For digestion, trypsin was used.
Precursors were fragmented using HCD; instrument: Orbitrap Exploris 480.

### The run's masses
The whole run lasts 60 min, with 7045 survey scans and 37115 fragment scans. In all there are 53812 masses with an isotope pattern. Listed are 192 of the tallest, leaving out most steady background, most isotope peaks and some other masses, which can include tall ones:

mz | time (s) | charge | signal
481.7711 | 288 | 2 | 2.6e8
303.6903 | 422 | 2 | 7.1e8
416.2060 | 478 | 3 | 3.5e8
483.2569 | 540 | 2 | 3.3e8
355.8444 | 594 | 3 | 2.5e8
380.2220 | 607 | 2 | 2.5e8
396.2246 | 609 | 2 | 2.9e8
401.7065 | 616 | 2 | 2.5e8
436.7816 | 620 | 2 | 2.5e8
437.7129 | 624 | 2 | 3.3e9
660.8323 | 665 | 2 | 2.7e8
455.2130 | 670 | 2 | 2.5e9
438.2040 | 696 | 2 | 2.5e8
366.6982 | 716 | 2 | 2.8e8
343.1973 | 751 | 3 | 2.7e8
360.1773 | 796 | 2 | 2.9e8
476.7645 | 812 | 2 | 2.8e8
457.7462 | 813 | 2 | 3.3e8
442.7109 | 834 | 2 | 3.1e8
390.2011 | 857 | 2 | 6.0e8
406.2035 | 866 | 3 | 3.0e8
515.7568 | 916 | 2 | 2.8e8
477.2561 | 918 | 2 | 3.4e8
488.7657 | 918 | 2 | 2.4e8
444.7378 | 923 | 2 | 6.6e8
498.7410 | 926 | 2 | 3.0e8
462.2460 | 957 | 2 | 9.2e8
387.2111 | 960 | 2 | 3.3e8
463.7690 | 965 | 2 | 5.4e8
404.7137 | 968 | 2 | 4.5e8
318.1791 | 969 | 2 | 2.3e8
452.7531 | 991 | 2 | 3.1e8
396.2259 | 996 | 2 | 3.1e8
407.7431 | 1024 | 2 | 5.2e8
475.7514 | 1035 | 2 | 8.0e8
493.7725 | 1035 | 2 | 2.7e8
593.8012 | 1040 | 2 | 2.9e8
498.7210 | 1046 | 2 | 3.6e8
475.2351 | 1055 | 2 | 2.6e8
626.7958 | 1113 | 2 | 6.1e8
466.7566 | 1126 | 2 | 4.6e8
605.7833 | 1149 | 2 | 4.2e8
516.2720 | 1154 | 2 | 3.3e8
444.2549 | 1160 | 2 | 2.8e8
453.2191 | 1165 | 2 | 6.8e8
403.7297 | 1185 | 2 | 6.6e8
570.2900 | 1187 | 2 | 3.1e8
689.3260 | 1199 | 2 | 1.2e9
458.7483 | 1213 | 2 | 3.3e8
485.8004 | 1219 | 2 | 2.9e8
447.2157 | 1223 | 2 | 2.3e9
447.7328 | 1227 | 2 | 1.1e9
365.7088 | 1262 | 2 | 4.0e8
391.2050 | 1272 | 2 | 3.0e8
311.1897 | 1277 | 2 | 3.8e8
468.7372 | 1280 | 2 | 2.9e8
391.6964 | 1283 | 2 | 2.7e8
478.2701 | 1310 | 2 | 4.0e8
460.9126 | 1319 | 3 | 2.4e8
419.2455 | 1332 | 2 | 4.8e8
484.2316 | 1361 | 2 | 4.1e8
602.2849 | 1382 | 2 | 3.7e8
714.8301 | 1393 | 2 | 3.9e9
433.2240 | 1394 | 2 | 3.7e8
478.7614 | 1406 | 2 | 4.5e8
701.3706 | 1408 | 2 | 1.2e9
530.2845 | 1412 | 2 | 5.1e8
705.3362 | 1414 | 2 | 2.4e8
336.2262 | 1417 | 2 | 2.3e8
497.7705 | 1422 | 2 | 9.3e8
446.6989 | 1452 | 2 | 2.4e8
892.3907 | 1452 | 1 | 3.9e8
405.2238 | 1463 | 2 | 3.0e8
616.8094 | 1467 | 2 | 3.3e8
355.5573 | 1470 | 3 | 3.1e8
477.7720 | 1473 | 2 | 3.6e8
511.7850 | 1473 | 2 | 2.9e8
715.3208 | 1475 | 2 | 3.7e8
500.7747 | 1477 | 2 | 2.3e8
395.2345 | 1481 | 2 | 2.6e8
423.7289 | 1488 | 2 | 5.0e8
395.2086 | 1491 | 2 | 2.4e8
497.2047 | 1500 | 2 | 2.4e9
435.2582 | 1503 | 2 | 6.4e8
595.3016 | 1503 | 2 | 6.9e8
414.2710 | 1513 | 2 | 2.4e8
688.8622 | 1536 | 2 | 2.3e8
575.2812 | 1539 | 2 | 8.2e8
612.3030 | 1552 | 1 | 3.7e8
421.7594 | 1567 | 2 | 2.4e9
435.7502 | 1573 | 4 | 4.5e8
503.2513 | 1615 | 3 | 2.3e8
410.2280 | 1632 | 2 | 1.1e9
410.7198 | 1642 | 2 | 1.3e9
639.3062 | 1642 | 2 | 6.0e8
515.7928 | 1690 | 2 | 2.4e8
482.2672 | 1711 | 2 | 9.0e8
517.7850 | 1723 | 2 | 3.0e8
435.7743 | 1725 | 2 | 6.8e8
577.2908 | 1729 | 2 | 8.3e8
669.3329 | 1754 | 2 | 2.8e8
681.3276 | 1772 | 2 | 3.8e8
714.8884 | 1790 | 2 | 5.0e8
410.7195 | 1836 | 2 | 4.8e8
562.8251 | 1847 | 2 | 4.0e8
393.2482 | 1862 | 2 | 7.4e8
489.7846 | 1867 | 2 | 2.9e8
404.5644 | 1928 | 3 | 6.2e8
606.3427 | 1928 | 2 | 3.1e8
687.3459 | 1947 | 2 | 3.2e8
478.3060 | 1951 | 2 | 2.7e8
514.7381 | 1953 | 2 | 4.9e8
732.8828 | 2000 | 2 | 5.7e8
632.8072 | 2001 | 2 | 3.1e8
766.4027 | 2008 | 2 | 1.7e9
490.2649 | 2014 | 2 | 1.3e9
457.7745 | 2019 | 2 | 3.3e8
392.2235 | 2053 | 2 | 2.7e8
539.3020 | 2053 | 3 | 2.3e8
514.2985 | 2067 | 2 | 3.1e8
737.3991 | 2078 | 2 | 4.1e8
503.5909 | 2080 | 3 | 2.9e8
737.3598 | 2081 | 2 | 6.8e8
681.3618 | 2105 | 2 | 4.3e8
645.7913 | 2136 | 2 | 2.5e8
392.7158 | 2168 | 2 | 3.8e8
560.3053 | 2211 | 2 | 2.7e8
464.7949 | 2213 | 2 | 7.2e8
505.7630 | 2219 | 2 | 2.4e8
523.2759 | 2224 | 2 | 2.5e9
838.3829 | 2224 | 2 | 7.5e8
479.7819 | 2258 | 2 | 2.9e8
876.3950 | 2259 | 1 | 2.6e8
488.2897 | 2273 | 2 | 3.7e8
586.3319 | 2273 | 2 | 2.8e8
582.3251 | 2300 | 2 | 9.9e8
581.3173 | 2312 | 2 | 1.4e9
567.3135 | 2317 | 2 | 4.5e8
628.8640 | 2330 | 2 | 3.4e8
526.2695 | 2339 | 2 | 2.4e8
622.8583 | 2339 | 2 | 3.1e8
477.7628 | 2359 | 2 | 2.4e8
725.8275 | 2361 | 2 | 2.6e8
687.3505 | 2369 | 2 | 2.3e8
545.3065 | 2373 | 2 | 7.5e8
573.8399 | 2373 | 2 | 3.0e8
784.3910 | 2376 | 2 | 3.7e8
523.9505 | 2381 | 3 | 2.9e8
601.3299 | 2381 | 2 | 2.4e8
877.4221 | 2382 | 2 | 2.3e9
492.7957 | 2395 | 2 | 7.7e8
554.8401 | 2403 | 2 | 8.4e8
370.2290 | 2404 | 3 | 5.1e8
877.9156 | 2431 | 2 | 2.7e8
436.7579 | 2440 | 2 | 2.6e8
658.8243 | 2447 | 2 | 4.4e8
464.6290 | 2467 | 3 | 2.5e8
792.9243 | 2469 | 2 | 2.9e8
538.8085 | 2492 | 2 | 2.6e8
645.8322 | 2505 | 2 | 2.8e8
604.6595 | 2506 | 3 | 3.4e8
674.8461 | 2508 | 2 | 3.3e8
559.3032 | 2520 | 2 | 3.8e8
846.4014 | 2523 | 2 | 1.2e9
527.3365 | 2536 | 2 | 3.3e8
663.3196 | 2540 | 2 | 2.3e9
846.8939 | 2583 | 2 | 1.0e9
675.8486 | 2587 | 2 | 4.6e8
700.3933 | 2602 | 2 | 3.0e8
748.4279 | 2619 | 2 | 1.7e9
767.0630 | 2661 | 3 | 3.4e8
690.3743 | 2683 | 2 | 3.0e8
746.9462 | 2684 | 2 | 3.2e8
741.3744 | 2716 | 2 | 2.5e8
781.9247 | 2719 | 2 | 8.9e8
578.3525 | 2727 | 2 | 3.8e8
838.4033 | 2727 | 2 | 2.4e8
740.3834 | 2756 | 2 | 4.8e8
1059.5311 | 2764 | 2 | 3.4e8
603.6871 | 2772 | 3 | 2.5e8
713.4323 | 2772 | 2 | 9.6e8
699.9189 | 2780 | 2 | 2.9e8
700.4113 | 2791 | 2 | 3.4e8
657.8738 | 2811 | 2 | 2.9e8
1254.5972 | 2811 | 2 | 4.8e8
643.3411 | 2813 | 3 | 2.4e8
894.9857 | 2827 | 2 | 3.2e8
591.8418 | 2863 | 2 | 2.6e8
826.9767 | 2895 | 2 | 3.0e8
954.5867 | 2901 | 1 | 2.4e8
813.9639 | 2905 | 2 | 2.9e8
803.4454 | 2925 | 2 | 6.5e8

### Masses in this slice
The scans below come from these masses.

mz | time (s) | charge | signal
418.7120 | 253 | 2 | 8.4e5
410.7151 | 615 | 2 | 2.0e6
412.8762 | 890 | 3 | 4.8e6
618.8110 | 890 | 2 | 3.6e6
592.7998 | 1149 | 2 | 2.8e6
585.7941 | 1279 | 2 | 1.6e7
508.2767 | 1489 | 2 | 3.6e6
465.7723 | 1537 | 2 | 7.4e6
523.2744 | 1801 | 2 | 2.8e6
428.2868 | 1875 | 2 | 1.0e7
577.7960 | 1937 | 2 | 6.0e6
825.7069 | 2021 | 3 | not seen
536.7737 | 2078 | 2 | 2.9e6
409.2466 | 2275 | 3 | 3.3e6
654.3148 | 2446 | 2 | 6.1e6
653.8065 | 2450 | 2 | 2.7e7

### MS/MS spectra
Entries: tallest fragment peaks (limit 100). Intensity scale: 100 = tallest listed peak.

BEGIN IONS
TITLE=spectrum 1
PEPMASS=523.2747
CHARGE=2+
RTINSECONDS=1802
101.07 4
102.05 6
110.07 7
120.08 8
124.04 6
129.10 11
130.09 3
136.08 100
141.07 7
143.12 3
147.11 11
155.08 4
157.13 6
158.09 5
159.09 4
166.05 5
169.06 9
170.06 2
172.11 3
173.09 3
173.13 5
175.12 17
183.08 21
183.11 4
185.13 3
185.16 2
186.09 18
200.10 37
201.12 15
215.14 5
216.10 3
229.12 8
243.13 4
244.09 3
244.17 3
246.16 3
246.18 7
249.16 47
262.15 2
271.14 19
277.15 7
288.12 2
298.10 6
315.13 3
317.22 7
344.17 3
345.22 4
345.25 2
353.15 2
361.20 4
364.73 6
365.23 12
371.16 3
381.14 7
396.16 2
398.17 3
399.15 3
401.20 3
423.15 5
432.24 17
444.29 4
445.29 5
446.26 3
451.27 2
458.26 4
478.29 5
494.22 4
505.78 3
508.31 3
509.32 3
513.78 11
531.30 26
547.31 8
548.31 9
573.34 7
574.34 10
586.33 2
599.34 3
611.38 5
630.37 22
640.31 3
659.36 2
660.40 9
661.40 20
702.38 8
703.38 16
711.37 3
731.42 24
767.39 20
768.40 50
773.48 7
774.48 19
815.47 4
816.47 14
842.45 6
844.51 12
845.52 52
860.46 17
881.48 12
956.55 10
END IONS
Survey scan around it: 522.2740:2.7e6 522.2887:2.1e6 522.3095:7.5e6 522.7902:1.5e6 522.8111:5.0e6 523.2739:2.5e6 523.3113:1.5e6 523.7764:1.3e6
Fragment annotation: 102.05 [E immonium], 158.09 [a2], 159.09 [W immonium], 169.06 [b2-NH3], 175.12 [y1], 186.09 [b2], 298.10 [b3-NH3], 315.13 [b3], 344.17 [y2-NH3], 361.20 [y2], 398.17 [b4-H2O], 399.15 [b4-NH3], 432.24 [y3], 531.30 [y4], 630.37 [y5], 731.42 [y6], 842.45 [y7-H2O], 860.46 [y7]
Proposed peptides:
1) ANETVVAWR 0.99

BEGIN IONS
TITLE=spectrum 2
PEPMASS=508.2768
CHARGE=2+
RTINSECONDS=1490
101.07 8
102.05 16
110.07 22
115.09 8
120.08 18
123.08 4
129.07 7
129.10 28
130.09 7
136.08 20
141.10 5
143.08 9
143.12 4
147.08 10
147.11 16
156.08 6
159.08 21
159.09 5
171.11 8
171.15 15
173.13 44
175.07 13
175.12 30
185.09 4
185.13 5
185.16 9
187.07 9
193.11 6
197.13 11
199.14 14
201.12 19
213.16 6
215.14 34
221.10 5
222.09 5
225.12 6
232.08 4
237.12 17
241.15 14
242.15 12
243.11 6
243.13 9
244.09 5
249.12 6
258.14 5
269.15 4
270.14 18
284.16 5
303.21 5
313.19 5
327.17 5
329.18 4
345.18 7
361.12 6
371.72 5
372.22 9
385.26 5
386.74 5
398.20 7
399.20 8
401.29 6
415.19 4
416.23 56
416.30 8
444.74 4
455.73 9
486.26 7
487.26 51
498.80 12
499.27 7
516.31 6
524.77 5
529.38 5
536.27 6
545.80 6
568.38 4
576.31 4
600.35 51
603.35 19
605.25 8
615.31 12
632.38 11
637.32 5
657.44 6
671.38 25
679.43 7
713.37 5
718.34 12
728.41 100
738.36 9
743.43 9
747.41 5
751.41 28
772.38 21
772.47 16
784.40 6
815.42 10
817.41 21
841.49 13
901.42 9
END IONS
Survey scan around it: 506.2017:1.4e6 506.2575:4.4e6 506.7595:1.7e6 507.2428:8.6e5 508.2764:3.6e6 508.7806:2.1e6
Fragment annotation: 147.08 [a2], 175.07 [b2], 175.12 [y1], 242.15 [int. LGA], 258.14 [int. SLG], 270.14 [b3-H2O], 313.19 [int. GALA], 327.17 [b4-H2O], 329.18 [int. SLGA], 345.18 [b4], 398.20 [b5-H2O], 399.20 [y4-NH3], 416.23 [y4], 487.26 [y5], 499.27 [parent-H2O++], 671.38 [y7], 728.41 [y8], 841.49 [y9]
Proposed peptides:
1) SSLGALAPGSR 0.90

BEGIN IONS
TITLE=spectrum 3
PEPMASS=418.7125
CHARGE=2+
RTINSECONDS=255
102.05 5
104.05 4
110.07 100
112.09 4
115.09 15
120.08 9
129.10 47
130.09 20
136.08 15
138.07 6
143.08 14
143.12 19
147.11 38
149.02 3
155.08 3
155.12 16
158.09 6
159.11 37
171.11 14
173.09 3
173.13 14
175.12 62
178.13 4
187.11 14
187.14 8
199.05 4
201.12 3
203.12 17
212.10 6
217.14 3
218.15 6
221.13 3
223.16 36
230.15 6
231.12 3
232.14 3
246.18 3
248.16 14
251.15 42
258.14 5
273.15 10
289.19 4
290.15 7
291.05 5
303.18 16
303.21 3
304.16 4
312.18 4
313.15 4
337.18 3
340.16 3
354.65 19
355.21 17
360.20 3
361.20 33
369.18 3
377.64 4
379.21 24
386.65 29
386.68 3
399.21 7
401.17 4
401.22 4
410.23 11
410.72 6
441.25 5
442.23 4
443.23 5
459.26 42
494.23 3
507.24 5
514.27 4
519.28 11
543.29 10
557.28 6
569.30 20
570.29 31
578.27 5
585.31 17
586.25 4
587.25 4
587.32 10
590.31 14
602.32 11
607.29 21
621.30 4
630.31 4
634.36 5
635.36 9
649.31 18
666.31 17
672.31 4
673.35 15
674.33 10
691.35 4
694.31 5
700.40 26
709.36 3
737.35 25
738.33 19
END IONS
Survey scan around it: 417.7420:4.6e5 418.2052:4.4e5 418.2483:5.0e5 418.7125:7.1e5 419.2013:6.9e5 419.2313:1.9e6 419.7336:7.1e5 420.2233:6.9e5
Fragment annotation: 102.05 [E immonium], 104.05 [M immonium], 129.10 [y1-H2O], 130.09 [y1-NH3], 143.12 [a2], 147.11 [y1], 171.11 [b2], 201.12 [y2-NH3], 218.15 [y2], 289.19 [y3], 337.18 [y7-CH4SO++], 369.18 [y7++], 519.28 [y5], 602.32 [y6-CH4SO], 666.31 [y6], 673.35 [y7-CH4SO], 737.35 [y7]
Proposed peptides:
1) VAM(+15.99)TEAAK 0.90
Likely interfering peptide: HLQPNTK, 2+, precursor 419.23. Ions: 248.16 [y2], 251.15 [b2], 379.21 [b3], 459.26 [y4], 587.32 [y5], 590.31 [b5], 691.35 [b6], 700.40 [y6]

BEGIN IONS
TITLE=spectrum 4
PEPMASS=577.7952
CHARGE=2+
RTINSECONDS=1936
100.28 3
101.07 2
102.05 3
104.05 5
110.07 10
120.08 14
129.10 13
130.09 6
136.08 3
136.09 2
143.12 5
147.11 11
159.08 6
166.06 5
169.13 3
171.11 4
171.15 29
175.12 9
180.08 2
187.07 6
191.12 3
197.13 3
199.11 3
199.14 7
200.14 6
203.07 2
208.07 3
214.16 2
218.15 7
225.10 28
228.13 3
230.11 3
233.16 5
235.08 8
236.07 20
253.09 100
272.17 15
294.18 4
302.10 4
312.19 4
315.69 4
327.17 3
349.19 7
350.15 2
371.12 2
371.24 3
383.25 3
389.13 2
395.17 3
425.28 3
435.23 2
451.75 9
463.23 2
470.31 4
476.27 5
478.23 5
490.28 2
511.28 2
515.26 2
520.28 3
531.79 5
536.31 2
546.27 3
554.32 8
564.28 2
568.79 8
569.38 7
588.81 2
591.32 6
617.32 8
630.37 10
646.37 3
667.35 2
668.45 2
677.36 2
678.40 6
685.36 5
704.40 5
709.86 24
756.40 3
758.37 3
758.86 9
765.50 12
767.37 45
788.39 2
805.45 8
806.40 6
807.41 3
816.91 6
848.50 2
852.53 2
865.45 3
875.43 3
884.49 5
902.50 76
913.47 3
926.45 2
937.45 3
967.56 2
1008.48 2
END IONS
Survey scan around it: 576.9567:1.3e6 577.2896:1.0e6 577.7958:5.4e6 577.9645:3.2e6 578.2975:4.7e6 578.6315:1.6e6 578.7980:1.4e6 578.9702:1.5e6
Fragment annotation: 102.05 [E immonium], 104.05 [M immonium], 110.07 [H immonium], 129.10 [y1-H2O], 130.09 [y1-NH3], 147.11 [y1], 171.11 [int. PT-CO], 199.11 [int. PT], 200.14 [y2-H2O], 218.15 [y2], 225.10 [a2], 235.08 [b2-H2O], 253.09 [b2], 294.18 [int. PTI-H2O], 312.19 [int. PTI], 349.19 [y3], 350.15 [b3], 425.28 [int. PTIL], 451.75 [y8++], 478.23 [y4], 511.28 [y9-H2O++], 520.28 [y9++], 546.27 [b5-H2O], 554.32 [int. PTILE], 564.28 [b5], 568.79 [parent-H2O++], 591.32 [y5], 677.36 [b6], 685.36 [int. PTILEM], 704.40 [y6], 788.39 [b7-H2O], 805.45 [y7], 884.49 [y8-H2O], 902.50 [y8], 937.45 [b8], 1008.48 [b9]
Proposed peptides:
1) DHPTILEMAK 0.99

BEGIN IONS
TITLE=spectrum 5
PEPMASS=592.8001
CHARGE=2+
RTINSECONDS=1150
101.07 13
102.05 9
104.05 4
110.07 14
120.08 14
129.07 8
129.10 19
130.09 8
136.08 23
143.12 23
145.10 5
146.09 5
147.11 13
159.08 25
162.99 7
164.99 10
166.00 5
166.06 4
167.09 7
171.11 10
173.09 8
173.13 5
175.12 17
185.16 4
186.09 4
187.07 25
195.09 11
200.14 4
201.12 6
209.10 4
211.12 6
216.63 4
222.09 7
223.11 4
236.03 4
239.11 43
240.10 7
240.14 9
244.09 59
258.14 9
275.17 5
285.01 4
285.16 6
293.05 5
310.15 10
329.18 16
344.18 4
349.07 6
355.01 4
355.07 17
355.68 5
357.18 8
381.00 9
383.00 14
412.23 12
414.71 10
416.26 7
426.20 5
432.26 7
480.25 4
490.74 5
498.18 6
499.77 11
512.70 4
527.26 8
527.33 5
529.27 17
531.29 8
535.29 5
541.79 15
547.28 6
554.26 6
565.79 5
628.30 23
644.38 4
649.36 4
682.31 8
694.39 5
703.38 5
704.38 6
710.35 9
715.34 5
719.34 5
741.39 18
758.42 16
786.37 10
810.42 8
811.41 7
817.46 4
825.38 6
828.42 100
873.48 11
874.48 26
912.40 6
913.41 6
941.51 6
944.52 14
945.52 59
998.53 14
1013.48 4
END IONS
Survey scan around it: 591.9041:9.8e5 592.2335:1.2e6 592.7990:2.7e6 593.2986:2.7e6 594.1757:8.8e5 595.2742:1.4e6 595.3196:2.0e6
Fragment annotation: 101.07 [Q immonium], 110.07 [H immonium], 129.10 [y1-H2O], 130.09 [y1-NH3], 147.11 [y1], 159.08 [a2], 187.07 [b2], 244.09 [b3], 258.14 [y2-NH3], 275.17 [y2], 329.18 [a4], 357.18 [b4], 412.23 [y3], 414.71 [y7++], 426.20 [b5-H2O], 499.77 [y9++], 527.26 [y4], 535.29 [y10++], 628.30 [y5], 741.39 [y6], 810.42 [y7-H2O], 828.42 [y7], 941.51 [y8], 998.53 [y9]
Proposed peptides:
1) DAGISLTDHQK 0.99

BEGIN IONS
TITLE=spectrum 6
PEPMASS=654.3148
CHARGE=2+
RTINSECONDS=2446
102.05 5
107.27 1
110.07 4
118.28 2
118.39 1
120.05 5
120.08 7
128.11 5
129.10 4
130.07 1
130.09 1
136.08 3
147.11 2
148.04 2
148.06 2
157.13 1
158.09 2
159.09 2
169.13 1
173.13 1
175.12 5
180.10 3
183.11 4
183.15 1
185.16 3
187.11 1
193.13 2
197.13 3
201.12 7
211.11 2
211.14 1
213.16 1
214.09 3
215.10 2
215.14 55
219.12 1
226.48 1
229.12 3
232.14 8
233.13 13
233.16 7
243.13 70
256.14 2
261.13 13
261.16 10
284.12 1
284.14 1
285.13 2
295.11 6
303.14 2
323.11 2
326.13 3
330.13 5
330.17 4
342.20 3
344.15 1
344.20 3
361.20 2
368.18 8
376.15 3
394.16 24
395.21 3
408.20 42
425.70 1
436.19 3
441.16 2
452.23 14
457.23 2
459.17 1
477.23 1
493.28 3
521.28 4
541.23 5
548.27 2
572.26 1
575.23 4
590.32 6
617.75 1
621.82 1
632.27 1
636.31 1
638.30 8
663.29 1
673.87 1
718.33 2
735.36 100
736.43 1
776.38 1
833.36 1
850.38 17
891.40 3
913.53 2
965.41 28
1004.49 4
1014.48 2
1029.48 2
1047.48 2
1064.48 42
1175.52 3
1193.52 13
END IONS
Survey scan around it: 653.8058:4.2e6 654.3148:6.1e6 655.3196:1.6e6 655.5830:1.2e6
Fragment annotation: 102.05 [E immonium], 136.08 [Y immonium], 158.09 [y1-NH3], 159.09 [W immonium], 175.12 [y1], 187.11 [int. VD-CO], 201.12 [int. EV-CO], 211.11 [int. EV-H2O], 215.10 [int. VD], 215.14 [a2], 229.12 [int. EV], 232.14 [y2], 243.13 [b2], 256.14 [int. PW-CO], 284.14 [int. PW], 326.13 [int. EVD-H2O], 330.13 [int. VDD], 342.20 [b3], 344.15 [int. EVD], 368.18 [y6++], 395.21 [y3], 425.70 [y7++], 452.23 [y4], 457.23 [b4], 459.17 [int. EVDD], 572.26 [b5], 638.30 [y5], 718.33 [y6-NH3], 735.36 [y6], 833.36 [y7-NH3], 850.38 [y7], 965.41 [y8], 1064.48 [y9], 1175.52 [y10-H2O], 1193.52 [y10]
Proposed peptides:
1) IEVDDPWGYGR isolated at M+1 0.90

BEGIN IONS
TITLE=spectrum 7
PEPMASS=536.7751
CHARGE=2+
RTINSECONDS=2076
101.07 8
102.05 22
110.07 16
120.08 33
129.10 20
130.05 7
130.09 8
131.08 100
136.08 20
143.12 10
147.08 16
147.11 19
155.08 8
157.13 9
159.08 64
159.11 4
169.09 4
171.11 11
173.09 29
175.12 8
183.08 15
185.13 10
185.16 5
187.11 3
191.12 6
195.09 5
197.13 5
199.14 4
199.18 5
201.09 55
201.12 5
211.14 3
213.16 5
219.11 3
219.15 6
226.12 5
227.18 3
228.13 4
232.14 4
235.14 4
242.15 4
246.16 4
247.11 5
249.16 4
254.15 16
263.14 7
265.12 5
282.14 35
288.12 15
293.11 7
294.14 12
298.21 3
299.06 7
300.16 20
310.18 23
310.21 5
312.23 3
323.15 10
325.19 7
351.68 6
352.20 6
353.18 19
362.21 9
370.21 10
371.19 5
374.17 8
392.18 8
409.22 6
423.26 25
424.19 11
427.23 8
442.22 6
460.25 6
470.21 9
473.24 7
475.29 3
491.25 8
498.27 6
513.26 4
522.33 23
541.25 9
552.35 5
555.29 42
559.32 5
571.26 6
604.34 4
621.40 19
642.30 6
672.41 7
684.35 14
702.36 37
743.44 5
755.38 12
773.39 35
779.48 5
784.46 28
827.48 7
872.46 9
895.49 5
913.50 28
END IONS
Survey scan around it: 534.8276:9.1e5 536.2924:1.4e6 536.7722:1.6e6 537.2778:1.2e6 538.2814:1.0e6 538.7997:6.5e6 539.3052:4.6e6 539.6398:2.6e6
Fragment annotation: 102.05 [a1], 110.07 [H immonium], 120.08 [F immonium], 173.09 [a2], 183.08 [b2-H2O], 201.09 [b2], 242.15 [int. AVA], 282.14 [b3-H2O], 300.16 [b3], 323.15 [int. GAGH], 351.68 [y7++], 352.20 [y3-H2O], 353.18 [b4-H2O], 370.21 [y3], 371.19 [b4], 409.22 [y4-H2O], 427.23 [y4], 498.27 [y5], 555.29 [y6], 684.35 [y7-H2O], 702.36 [y7], 755.38 [y8-H2O], 773.39 [y8], 872.46 [y9]
Proposed peptides:
1) EAVAFGAGHTL 0.99

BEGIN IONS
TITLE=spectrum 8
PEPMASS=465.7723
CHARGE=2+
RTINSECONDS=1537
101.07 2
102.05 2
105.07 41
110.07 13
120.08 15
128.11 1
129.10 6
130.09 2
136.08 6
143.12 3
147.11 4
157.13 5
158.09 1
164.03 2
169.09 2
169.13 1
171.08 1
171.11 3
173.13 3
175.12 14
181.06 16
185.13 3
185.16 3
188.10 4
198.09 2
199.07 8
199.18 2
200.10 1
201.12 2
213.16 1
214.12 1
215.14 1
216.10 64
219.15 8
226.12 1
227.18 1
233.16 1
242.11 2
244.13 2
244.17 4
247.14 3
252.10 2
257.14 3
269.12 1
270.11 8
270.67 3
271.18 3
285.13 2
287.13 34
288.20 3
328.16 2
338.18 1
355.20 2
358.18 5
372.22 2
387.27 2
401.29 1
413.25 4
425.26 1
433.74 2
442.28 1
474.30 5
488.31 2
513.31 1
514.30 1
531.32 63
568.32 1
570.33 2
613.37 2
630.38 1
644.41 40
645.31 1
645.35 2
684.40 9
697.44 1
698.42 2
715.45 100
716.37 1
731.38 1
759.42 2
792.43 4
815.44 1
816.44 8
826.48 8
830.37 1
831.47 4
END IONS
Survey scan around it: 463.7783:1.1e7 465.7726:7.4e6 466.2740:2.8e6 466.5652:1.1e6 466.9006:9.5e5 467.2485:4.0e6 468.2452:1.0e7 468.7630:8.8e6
Fragment annotation: 101.07 [Q immonium], 143.12 [int. IG-CO], 157.13 [int. AI-CO], 158.09 [y1-NH3], 171.11 [int. IG], 175.12 [y1], 185.13 [int. AI], 185.16 [int. VL-CO], 188.10 [a2], 198.09 [b2-H2O], 199.07 [b2-NH3], 200.10 [int. QA], 213.16 [int. VL], 216.10 [b2], 226.12 [int. GSV-H2O], 244.13 [int. GSV], 269.12 [b3-H2O], 270.11 [b3-NH3], 271.18 [y2-NH3], 287.13 [b3], 288.20 [y2], 387.27 [y3], 413.25 [y8-H2O++], 474.30 [y4], 513.31 [y5-H2O], 514.30 [y5-NH3], 531.32 [y5], 644.41 [y6], 697.44 [y7-H2O], 698.42 [y7-NH3], 715.45 [y7], 826.48 [y8-NH3]
Proposed peptides:
1) SQAIGSVLR 0.99

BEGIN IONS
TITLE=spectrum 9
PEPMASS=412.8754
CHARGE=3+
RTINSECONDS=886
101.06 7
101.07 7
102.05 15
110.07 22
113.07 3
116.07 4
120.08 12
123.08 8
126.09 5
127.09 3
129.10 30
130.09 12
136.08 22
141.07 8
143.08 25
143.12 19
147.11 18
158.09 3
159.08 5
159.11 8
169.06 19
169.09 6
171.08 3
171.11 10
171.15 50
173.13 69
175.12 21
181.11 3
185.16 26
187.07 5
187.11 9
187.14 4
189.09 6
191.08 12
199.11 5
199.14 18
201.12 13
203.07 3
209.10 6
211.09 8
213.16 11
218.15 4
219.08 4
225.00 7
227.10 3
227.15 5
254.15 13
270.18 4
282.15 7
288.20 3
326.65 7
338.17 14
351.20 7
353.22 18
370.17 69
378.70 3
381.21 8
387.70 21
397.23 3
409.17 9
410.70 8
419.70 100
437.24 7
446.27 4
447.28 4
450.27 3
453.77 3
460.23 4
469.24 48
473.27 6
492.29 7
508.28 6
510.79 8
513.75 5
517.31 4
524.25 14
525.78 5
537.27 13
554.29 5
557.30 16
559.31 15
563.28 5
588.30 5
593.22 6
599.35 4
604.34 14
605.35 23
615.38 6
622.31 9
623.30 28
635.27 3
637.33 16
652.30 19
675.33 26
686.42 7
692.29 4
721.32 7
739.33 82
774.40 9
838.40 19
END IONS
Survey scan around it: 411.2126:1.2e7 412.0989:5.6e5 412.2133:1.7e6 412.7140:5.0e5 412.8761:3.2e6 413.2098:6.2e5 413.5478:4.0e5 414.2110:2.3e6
Fragment annotation: 102.05 [a1], 129.10 [y1-H2O], 130.09 [y1-NH3], 147.11 [y1], 159.08 [a2], 169.06 [b2-H2O], 187.07 [b2], 270.18 [int. GLV], 282.15 [b3-H2O], 326.65 [y5++], 338.17 [y6-CH4SO++], 370.17 [y6++], 381.21 [b4-H2O], 387.70 [y7-CH4SO++], 409.17 [y3], 410.70 [y7-H2O++], 419.70 [y7++], 460.23 [y8-H2O++], 469.24 [y8++], 473.27 [y4-CH4SO], 525.78 [y9++], 537.27 [y4], 554.29 [y10++], 588.30 [y5-CH4SO], 635.27 [y5-NH3], 652.30 [y5], 675.33 [y6-CH4SO], 721.32 [y6-H2O], 739.33 [y6], 774.40 [y7-CH4SO], 838.40 [y7]
Proposed peptides:
1) EGLVVSDKM(+15.99)DK 0.99

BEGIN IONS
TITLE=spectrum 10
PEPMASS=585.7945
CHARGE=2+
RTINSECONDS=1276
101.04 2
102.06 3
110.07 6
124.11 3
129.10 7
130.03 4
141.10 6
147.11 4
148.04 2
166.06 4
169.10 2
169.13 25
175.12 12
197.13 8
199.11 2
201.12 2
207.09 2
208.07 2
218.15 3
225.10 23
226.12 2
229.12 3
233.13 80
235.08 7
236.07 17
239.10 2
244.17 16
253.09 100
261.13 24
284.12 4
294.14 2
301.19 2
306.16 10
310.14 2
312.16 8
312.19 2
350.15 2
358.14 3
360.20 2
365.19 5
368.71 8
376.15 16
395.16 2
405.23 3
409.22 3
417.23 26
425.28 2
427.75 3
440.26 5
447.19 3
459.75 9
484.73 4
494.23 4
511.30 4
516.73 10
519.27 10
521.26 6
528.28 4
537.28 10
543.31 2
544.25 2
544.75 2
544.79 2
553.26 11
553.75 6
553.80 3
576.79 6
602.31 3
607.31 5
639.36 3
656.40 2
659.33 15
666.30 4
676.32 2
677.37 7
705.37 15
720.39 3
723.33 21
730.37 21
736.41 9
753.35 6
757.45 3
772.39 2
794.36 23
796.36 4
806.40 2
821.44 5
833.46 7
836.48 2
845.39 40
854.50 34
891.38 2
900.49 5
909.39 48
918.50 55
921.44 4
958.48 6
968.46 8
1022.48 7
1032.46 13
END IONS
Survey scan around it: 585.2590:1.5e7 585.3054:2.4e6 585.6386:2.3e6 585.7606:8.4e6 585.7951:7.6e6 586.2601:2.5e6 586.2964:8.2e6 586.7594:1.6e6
Against scan 4, this peptide measures about 16.00 Da heavier. The peaks in common include scan 4's b2, b3, y1 and y2. Shifted by that mass: that scan's y3 to 365.19, y4 to 494.23, y5 to 607.31, y6 to 720.39, y7 to 821.44.
Fragment annotation: 102.06 [E immonium], 110.07 [H immonium], 129.10 [y1-H2O], 147.11 [y1], 201.12 [y2-NH3], 218.15 [y2], 225.10 [a2], 235.08 [b2-H2O], 253.09 [b2], 301.19 [y3-CH4SO], 312.19 [int. PTI], 350.15 [b3], 365.19 [y3], 425.28 [int. PTIL], 427.75 [y8-CH4SO++], 459.75 [y8++], 494.23 [y4], 519.27 [y9-H2O++], 528.28 [y9++], 543.31 [y5-CH4SO], 553.80 [parent-CH4SO++], 576.79 [parent-H2O++], 607.31 [y5], 656.40 [y6-CH4SO], 720.39 [y6], 757.45 [y7-CH4SO], 806.40 [b7], 821.44 [y7], 854.50 [y8-CH4SO], 900.49 [y8-H2O], 918.50 [y8]
Proposed peptides:
1) DHPTILEM(+15.99)AK 0.99
Likely interfering peptide: M(+15.99)LDAGM(+15.99)NVMR, 2+, precursor 585.26. Ions: 175.12 [y1], 261.13 [b2], 306.16 [y2], 376.15 [b3], 405.23 [y3], 447.19 [b4], 666.30 [y5], 723.33 [y6], 794.36 [y7], 909.39 [y8], 1022.48 [y9]

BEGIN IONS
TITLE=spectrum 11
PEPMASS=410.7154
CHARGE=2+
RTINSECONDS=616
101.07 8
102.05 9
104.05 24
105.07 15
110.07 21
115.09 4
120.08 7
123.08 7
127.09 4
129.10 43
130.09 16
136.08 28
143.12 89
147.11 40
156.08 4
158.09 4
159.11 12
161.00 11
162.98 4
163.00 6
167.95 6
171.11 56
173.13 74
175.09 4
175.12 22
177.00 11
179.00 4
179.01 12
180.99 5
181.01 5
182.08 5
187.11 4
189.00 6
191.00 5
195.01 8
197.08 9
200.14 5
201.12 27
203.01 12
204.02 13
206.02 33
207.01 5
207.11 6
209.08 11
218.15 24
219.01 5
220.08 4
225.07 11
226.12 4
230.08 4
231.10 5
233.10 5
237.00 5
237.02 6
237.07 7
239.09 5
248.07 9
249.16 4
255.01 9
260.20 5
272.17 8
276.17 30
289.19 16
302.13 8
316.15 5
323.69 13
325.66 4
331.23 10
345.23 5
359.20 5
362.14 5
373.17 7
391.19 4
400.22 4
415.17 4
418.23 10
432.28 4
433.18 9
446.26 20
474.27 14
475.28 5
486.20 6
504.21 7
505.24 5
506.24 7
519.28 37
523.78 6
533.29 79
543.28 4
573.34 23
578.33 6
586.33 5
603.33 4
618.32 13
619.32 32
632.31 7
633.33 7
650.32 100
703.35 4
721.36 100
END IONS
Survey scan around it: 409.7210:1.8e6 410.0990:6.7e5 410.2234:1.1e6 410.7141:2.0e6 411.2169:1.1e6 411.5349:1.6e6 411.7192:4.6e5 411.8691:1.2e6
Compared with scan 3, this peptide measures about 15.99 Da lighter. Shared peaks include that scan's b2, y1, y2, y3 and y5. Shifted by that mass: scan 3's y6 to 650.32, y7 to 721.36.
Fragment annotation: 102.05 [E immonium], 104.05 [M immonium], 129.10 [y1-H2O], 130.09 [y1-NH3], 143.12 [a2], 147.11 [y1], 171.11 [b2], 200.14 [y2-H2O], 201.12 [y2-NH3], 218.15 [y2], 289.19 [y3], 302.13 [int. TEA], 325.66 [y6++], 362.14 [int. MTE], 373.17 [int. TEAA], 400.22 [y4-H2O], 418.23 [y4], 433.18 [int. AMTE], 519.28 [y5], 632.31 [y6-H2O], 650.32 [y6], 703.35 [y7-H2O], 721.36 [y7]
Proposed peptides:
1) VAMTEAAK 0.99

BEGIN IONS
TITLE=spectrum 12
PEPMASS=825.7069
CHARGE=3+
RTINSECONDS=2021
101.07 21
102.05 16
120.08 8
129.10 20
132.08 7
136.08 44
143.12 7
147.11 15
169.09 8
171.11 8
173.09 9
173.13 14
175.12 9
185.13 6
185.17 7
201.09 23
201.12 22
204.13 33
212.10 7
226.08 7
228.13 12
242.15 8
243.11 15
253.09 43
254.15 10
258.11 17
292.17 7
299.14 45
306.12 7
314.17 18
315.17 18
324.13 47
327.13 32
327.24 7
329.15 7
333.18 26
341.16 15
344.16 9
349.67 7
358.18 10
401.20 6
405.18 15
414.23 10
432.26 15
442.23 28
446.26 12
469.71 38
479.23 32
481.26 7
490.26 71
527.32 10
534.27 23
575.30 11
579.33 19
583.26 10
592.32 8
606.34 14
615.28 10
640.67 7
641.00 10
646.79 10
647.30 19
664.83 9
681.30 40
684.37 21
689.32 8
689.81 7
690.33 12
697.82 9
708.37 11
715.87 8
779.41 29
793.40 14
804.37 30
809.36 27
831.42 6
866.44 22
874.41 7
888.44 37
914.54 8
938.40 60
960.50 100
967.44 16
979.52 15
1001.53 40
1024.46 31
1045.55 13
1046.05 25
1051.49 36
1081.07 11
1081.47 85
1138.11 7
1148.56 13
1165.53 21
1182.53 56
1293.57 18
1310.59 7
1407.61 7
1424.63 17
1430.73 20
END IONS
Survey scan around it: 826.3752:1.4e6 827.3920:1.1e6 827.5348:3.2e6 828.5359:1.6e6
Fragment annotation: 101.07 [Q immonium], 102.05 [E immonium], 129.10 [y1-H2O], 136.08 [Y immonium], 147.11 [y1], 204.13 [y2], 228.13 [int. IN], 243.11 [int. NQ], 253.09 [b2], 258.11 [int. QE], 306.12 [b3-H2O], 315.17 [y3-H2O], 324.13 [b3], 333.18 [y3], 341.16 [b6++], 344.16 [int. NQT], 358.18 [int. PLM(+15.99)], 405.18 [b7++], 446.26 [y4], 469.71 [b8++], 534.27 [b5], 575.30 [y5], 583.26 [b10++], 615.28 [int. PLM(+15.99)QE], 646.79 [y12-H2O++], 647.30 [b11++], 681.30 [b6], 690.33 [y6], 697.82 [b12++], 804.37 [y7], 809.36 [b7], 874.41 [b8-CH4SO], 938.40 [b8], 967.44 [y8], 1024.46 [y9], 1051.49 [b9], 1081.47 [y10], 1165.53 [b10], 1182.53 [y11], 1310.59 [y12], 1407.61 [y13-NH3], 1424.63 [y13]
Proposed peptides:
1) DHAPLM(+15.99)QEINQTGGYNDEIEGK 0.99

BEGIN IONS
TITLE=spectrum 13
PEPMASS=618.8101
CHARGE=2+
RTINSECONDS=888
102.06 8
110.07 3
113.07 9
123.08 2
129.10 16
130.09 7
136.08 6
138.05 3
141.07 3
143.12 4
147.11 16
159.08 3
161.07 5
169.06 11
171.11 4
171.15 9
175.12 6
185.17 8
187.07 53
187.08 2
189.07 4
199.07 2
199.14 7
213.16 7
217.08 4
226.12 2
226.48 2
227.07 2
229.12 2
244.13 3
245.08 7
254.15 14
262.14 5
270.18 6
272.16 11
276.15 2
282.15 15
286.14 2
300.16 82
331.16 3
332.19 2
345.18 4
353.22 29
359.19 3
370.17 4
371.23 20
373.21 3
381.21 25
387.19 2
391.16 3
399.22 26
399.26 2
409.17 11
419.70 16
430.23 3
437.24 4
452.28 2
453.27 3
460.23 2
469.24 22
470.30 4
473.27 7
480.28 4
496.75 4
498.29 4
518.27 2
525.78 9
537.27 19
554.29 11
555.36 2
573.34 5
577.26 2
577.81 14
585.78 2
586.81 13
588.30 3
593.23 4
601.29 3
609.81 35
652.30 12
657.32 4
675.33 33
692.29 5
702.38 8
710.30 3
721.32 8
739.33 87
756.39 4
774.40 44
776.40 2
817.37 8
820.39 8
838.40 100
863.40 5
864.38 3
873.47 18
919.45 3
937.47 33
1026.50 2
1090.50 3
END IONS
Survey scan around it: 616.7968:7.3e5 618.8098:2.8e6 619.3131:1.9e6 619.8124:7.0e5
Same neutral mass as scan 9, in a different charge state and at about the same time. Shared peaks include that scan's y5, y6, y6++, y7, y7++, y8++, y9++ and y10++.
Fragment annotation: 102.06 [a1], 129.10 [y1-H2O], 130.09 [y1-NH3], 143.12 [int. GL-CO], 147.11 [y1], 159.08 [a2], 169.06 [b2-H2O], 171.11 [int. GL], 171.15 [int. VV-CO], 185.17 [int. LV-CO], 187.07 [b2], 199.14 [int. VV], 213.16 [int. LV], 244.13 [y2-H2O], 262.14 [y2], 270.18 [int. GLV], 272.16 [a3], 282.15 [b3-H2O], 300.16 [b3], 331.16 [int. SDK], 345.18 [y3-CH4SO], 370.17 [y6++], 371.23 [a4], 381.21 [b4-H2O], 391.16 [y3-H2O], 399.22 [b4], 399.26 [int. LVVS], 409.17 [y3], 419.70 [y7++], 430.23 [int. VSDK], 437.24 [y8-CH4SO++], 460.23 [y8-H2O++], 469.24 [y8++], 470.30 [a5], 473.27 [y4-CH4SO], 480.28 [b5-H2O], 498.29 [b5], 525.78 [y9++], 537.27 [y4], 554.29 [y10++], 586.81 [parent-CH4SO++], 588.30 [y5-CH4SO], 609.81 [parent-H2O++], 652.30 [y5], 675.33 [y6-CH4SO], 721.32 [y6-H2O], 739.33 [y6], 774.40 [y7-CH4SO], 820.39 [y7-H2O], 838.40 [y7], 873.47 [y8-CH4SO], 919.45 [y8-H2O], 937.47 [y8]
Proposed peptides:
1) EGLVVSDKM(+15.99)DK 0.99

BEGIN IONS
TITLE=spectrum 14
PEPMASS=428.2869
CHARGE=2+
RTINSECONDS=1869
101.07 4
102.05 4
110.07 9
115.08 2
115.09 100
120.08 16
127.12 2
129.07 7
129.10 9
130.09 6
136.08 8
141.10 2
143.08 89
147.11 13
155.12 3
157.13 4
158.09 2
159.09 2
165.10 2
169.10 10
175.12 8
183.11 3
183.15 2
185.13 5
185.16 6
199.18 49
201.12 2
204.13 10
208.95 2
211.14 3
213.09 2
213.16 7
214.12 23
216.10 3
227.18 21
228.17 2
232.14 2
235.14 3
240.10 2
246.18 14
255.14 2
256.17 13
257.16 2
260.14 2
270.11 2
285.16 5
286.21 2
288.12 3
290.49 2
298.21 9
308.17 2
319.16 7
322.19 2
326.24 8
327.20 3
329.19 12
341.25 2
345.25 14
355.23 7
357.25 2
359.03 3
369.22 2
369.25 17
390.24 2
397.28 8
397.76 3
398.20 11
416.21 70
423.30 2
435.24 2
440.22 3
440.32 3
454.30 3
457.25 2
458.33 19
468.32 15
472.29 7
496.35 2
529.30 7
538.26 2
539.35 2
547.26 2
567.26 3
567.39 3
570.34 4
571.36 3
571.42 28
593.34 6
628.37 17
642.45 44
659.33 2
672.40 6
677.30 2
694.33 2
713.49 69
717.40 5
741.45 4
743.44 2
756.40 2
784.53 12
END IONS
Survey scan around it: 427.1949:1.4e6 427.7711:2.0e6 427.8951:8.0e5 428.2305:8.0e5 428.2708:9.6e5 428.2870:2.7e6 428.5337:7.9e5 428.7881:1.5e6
Fragment annotation: 115.09 [a2], 129.10 [y1-H2O], 130.09 [y1-NH3], 143.08 [b2], 147.11 [y1], 157.13 [int. AI-CO], 185.13 [int. AI], 185.16 [int. LV-CO], 199.18 [int. IL-CO], 213.16 [int. LV], 214.12 [b3], 227.18 [int. IL], 228.17 [y2-H2O], 246.18 [y2], 256.17 [int. AAI], 257.16 [a4], 285.16 [b4], 286.21 [y5++], 298.21 [int. AIL], 326.24 [int. ILV], 327.20 [int. AAAI], 345.25 [y3], 357.25 [y7++], 369.25 [int. AAIL], 397.28 [int. AILV], 440.32 [y4-H2O], 458.33 [y4], 571.42 [y5], 642.45 [y6], 713.49 [y7], 784.53 [y8]
Proposed peptides:
1) AAAAILVVK 0.99

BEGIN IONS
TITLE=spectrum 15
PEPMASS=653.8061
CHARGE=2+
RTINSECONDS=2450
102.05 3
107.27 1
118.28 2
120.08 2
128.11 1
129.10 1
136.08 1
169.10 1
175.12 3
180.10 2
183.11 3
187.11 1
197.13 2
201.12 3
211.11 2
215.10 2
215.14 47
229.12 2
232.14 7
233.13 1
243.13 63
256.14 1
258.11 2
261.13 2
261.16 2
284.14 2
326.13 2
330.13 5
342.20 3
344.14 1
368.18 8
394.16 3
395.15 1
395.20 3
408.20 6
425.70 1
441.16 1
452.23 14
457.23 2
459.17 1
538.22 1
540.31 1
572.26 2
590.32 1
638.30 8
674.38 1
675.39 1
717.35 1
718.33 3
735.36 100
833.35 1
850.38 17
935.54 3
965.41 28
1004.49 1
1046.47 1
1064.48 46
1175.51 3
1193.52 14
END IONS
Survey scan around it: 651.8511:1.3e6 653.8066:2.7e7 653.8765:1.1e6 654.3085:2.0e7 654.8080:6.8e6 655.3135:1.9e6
Fragment annotation: 102.05 [E immonium], 136.08 [Y immonium], 175.12 [y1], 187.11 [int. VD-CO], 201.12 [int. EV-CO], 211.11 [int. EV-H2O], 215.10 [int. VD], 215.14 [a2], 229.12 [int. EV], 232.14 [y2], 243.13 [b2], 256.14 [int. PW-CO], 284.14 [int. PW], 326.13 [int. EVD-H2O], 330.13 [int. VDD], 342.20 [b3], 344.14 [int. EVD], 368.18 [y6++], 395.20 [y3], 425.70 [y7++], 452.23 [y4], 457.23 [b4], 459.17 [int. EVDD], 572.26 [b5], 638.30 [y5], 718.33 [y6-NH3], 735.36 [y6], 833.35 [y7-NH3], 850.38 [y7], 965.41 [y8], 1046.47 [y9-H2O], 1064.48 [y9], 1175.51 [y10-H2O], 1193.52 [y10]
Proposed peptides:
1) IEVDDPWGYGR 0.99

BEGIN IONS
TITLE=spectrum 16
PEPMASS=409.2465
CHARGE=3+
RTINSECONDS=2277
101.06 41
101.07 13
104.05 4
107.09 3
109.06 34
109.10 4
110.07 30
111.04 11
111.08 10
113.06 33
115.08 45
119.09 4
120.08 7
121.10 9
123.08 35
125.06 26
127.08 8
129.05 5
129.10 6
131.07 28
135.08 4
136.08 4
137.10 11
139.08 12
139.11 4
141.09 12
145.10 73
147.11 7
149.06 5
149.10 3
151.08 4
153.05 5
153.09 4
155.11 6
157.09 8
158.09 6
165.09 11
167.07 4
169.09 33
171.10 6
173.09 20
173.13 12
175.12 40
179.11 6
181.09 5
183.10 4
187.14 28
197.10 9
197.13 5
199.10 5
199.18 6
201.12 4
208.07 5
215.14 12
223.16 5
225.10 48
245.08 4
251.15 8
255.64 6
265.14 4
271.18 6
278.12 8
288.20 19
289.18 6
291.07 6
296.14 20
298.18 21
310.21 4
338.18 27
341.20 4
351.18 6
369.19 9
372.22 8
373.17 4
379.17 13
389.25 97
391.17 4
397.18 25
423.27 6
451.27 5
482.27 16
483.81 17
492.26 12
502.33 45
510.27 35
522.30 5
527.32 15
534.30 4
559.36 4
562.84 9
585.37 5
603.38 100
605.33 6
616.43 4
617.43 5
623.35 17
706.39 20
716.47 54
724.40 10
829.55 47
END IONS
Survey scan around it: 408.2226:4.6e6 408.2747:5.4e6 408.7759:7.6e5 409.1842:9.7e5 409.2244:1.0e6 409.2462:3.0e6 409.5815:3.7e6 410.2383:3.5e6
Fragment annotation: 110.07 [H immonium], 145.10 [a2], 158.09 [y1-NH3], 173.09 [b2], 175.12 [y1], 187.14 [int. IT-CO], 197.10 [int. SH-CO], 197.13 [int. IT-H2O], 199.10 [b4++], 215.14 [int. IT], 223.16 [int. HL-CO], 225.10 [int. SH], 251.15 [int. HL], 255.64 [b5++], 271.18 [y2-NH3], 278.12 [int. ASH-H2O], 288.20 [y2], 296.14 [int. ASH], 338.18 [int. SHL], 369.19 [a4], 372.22 [y3-NH3], 379.17 [b4-H2O], 389.25 [y3], 397.18 [b4], 451.27 [int. SHLI], 482.27 [a5], 483.81 [y8++], 492.26 [b5-H2O], 502.33 [y4], 510.27 [b5], 527.32 [y9++], 562.84 [y10++], 585.37 [y5-H2O], 603.38 [y5], 623.35 [b6], 706.39 [b7-H2O], 716.47 [y6], 724.40 [b7], 829.55 [y7]
Proposed peptides:
1) TASHLITITLR 0.99

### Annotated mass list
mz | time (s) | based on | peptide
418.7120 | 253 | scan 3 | VAM(+15.99)TEAAK
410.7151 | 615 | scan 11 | VAMTEAAK
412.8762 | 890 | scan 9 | EGLVVSDKM(+15.99)DK
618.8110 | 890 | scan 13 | EGLVVSDKM(+15.99)DK
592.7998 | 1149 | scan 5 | DAGISLTDHQK
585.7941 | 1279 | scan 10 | DHPTILEM(+15.99)AK
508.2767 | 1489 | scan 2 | SSLGALAPGSR
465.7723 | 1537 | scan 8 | SQAIGSVLR
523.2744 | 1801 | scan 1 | ANETVVAWR
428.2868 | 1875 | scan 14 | AAAAILVVK
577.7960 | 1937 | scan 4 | DHPTILEMAK
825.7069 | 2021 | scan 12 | DHAPLM(+15.99)QEINQTGGYNDEIEGK
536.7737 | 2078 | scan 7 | EAVAFGAGHTL
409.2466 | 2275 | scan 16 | TASHLITITLR
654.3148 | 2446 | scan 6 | IEVDDPWGYGR isolated at M+1
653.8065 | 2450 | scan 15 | IEVDDPWGYGR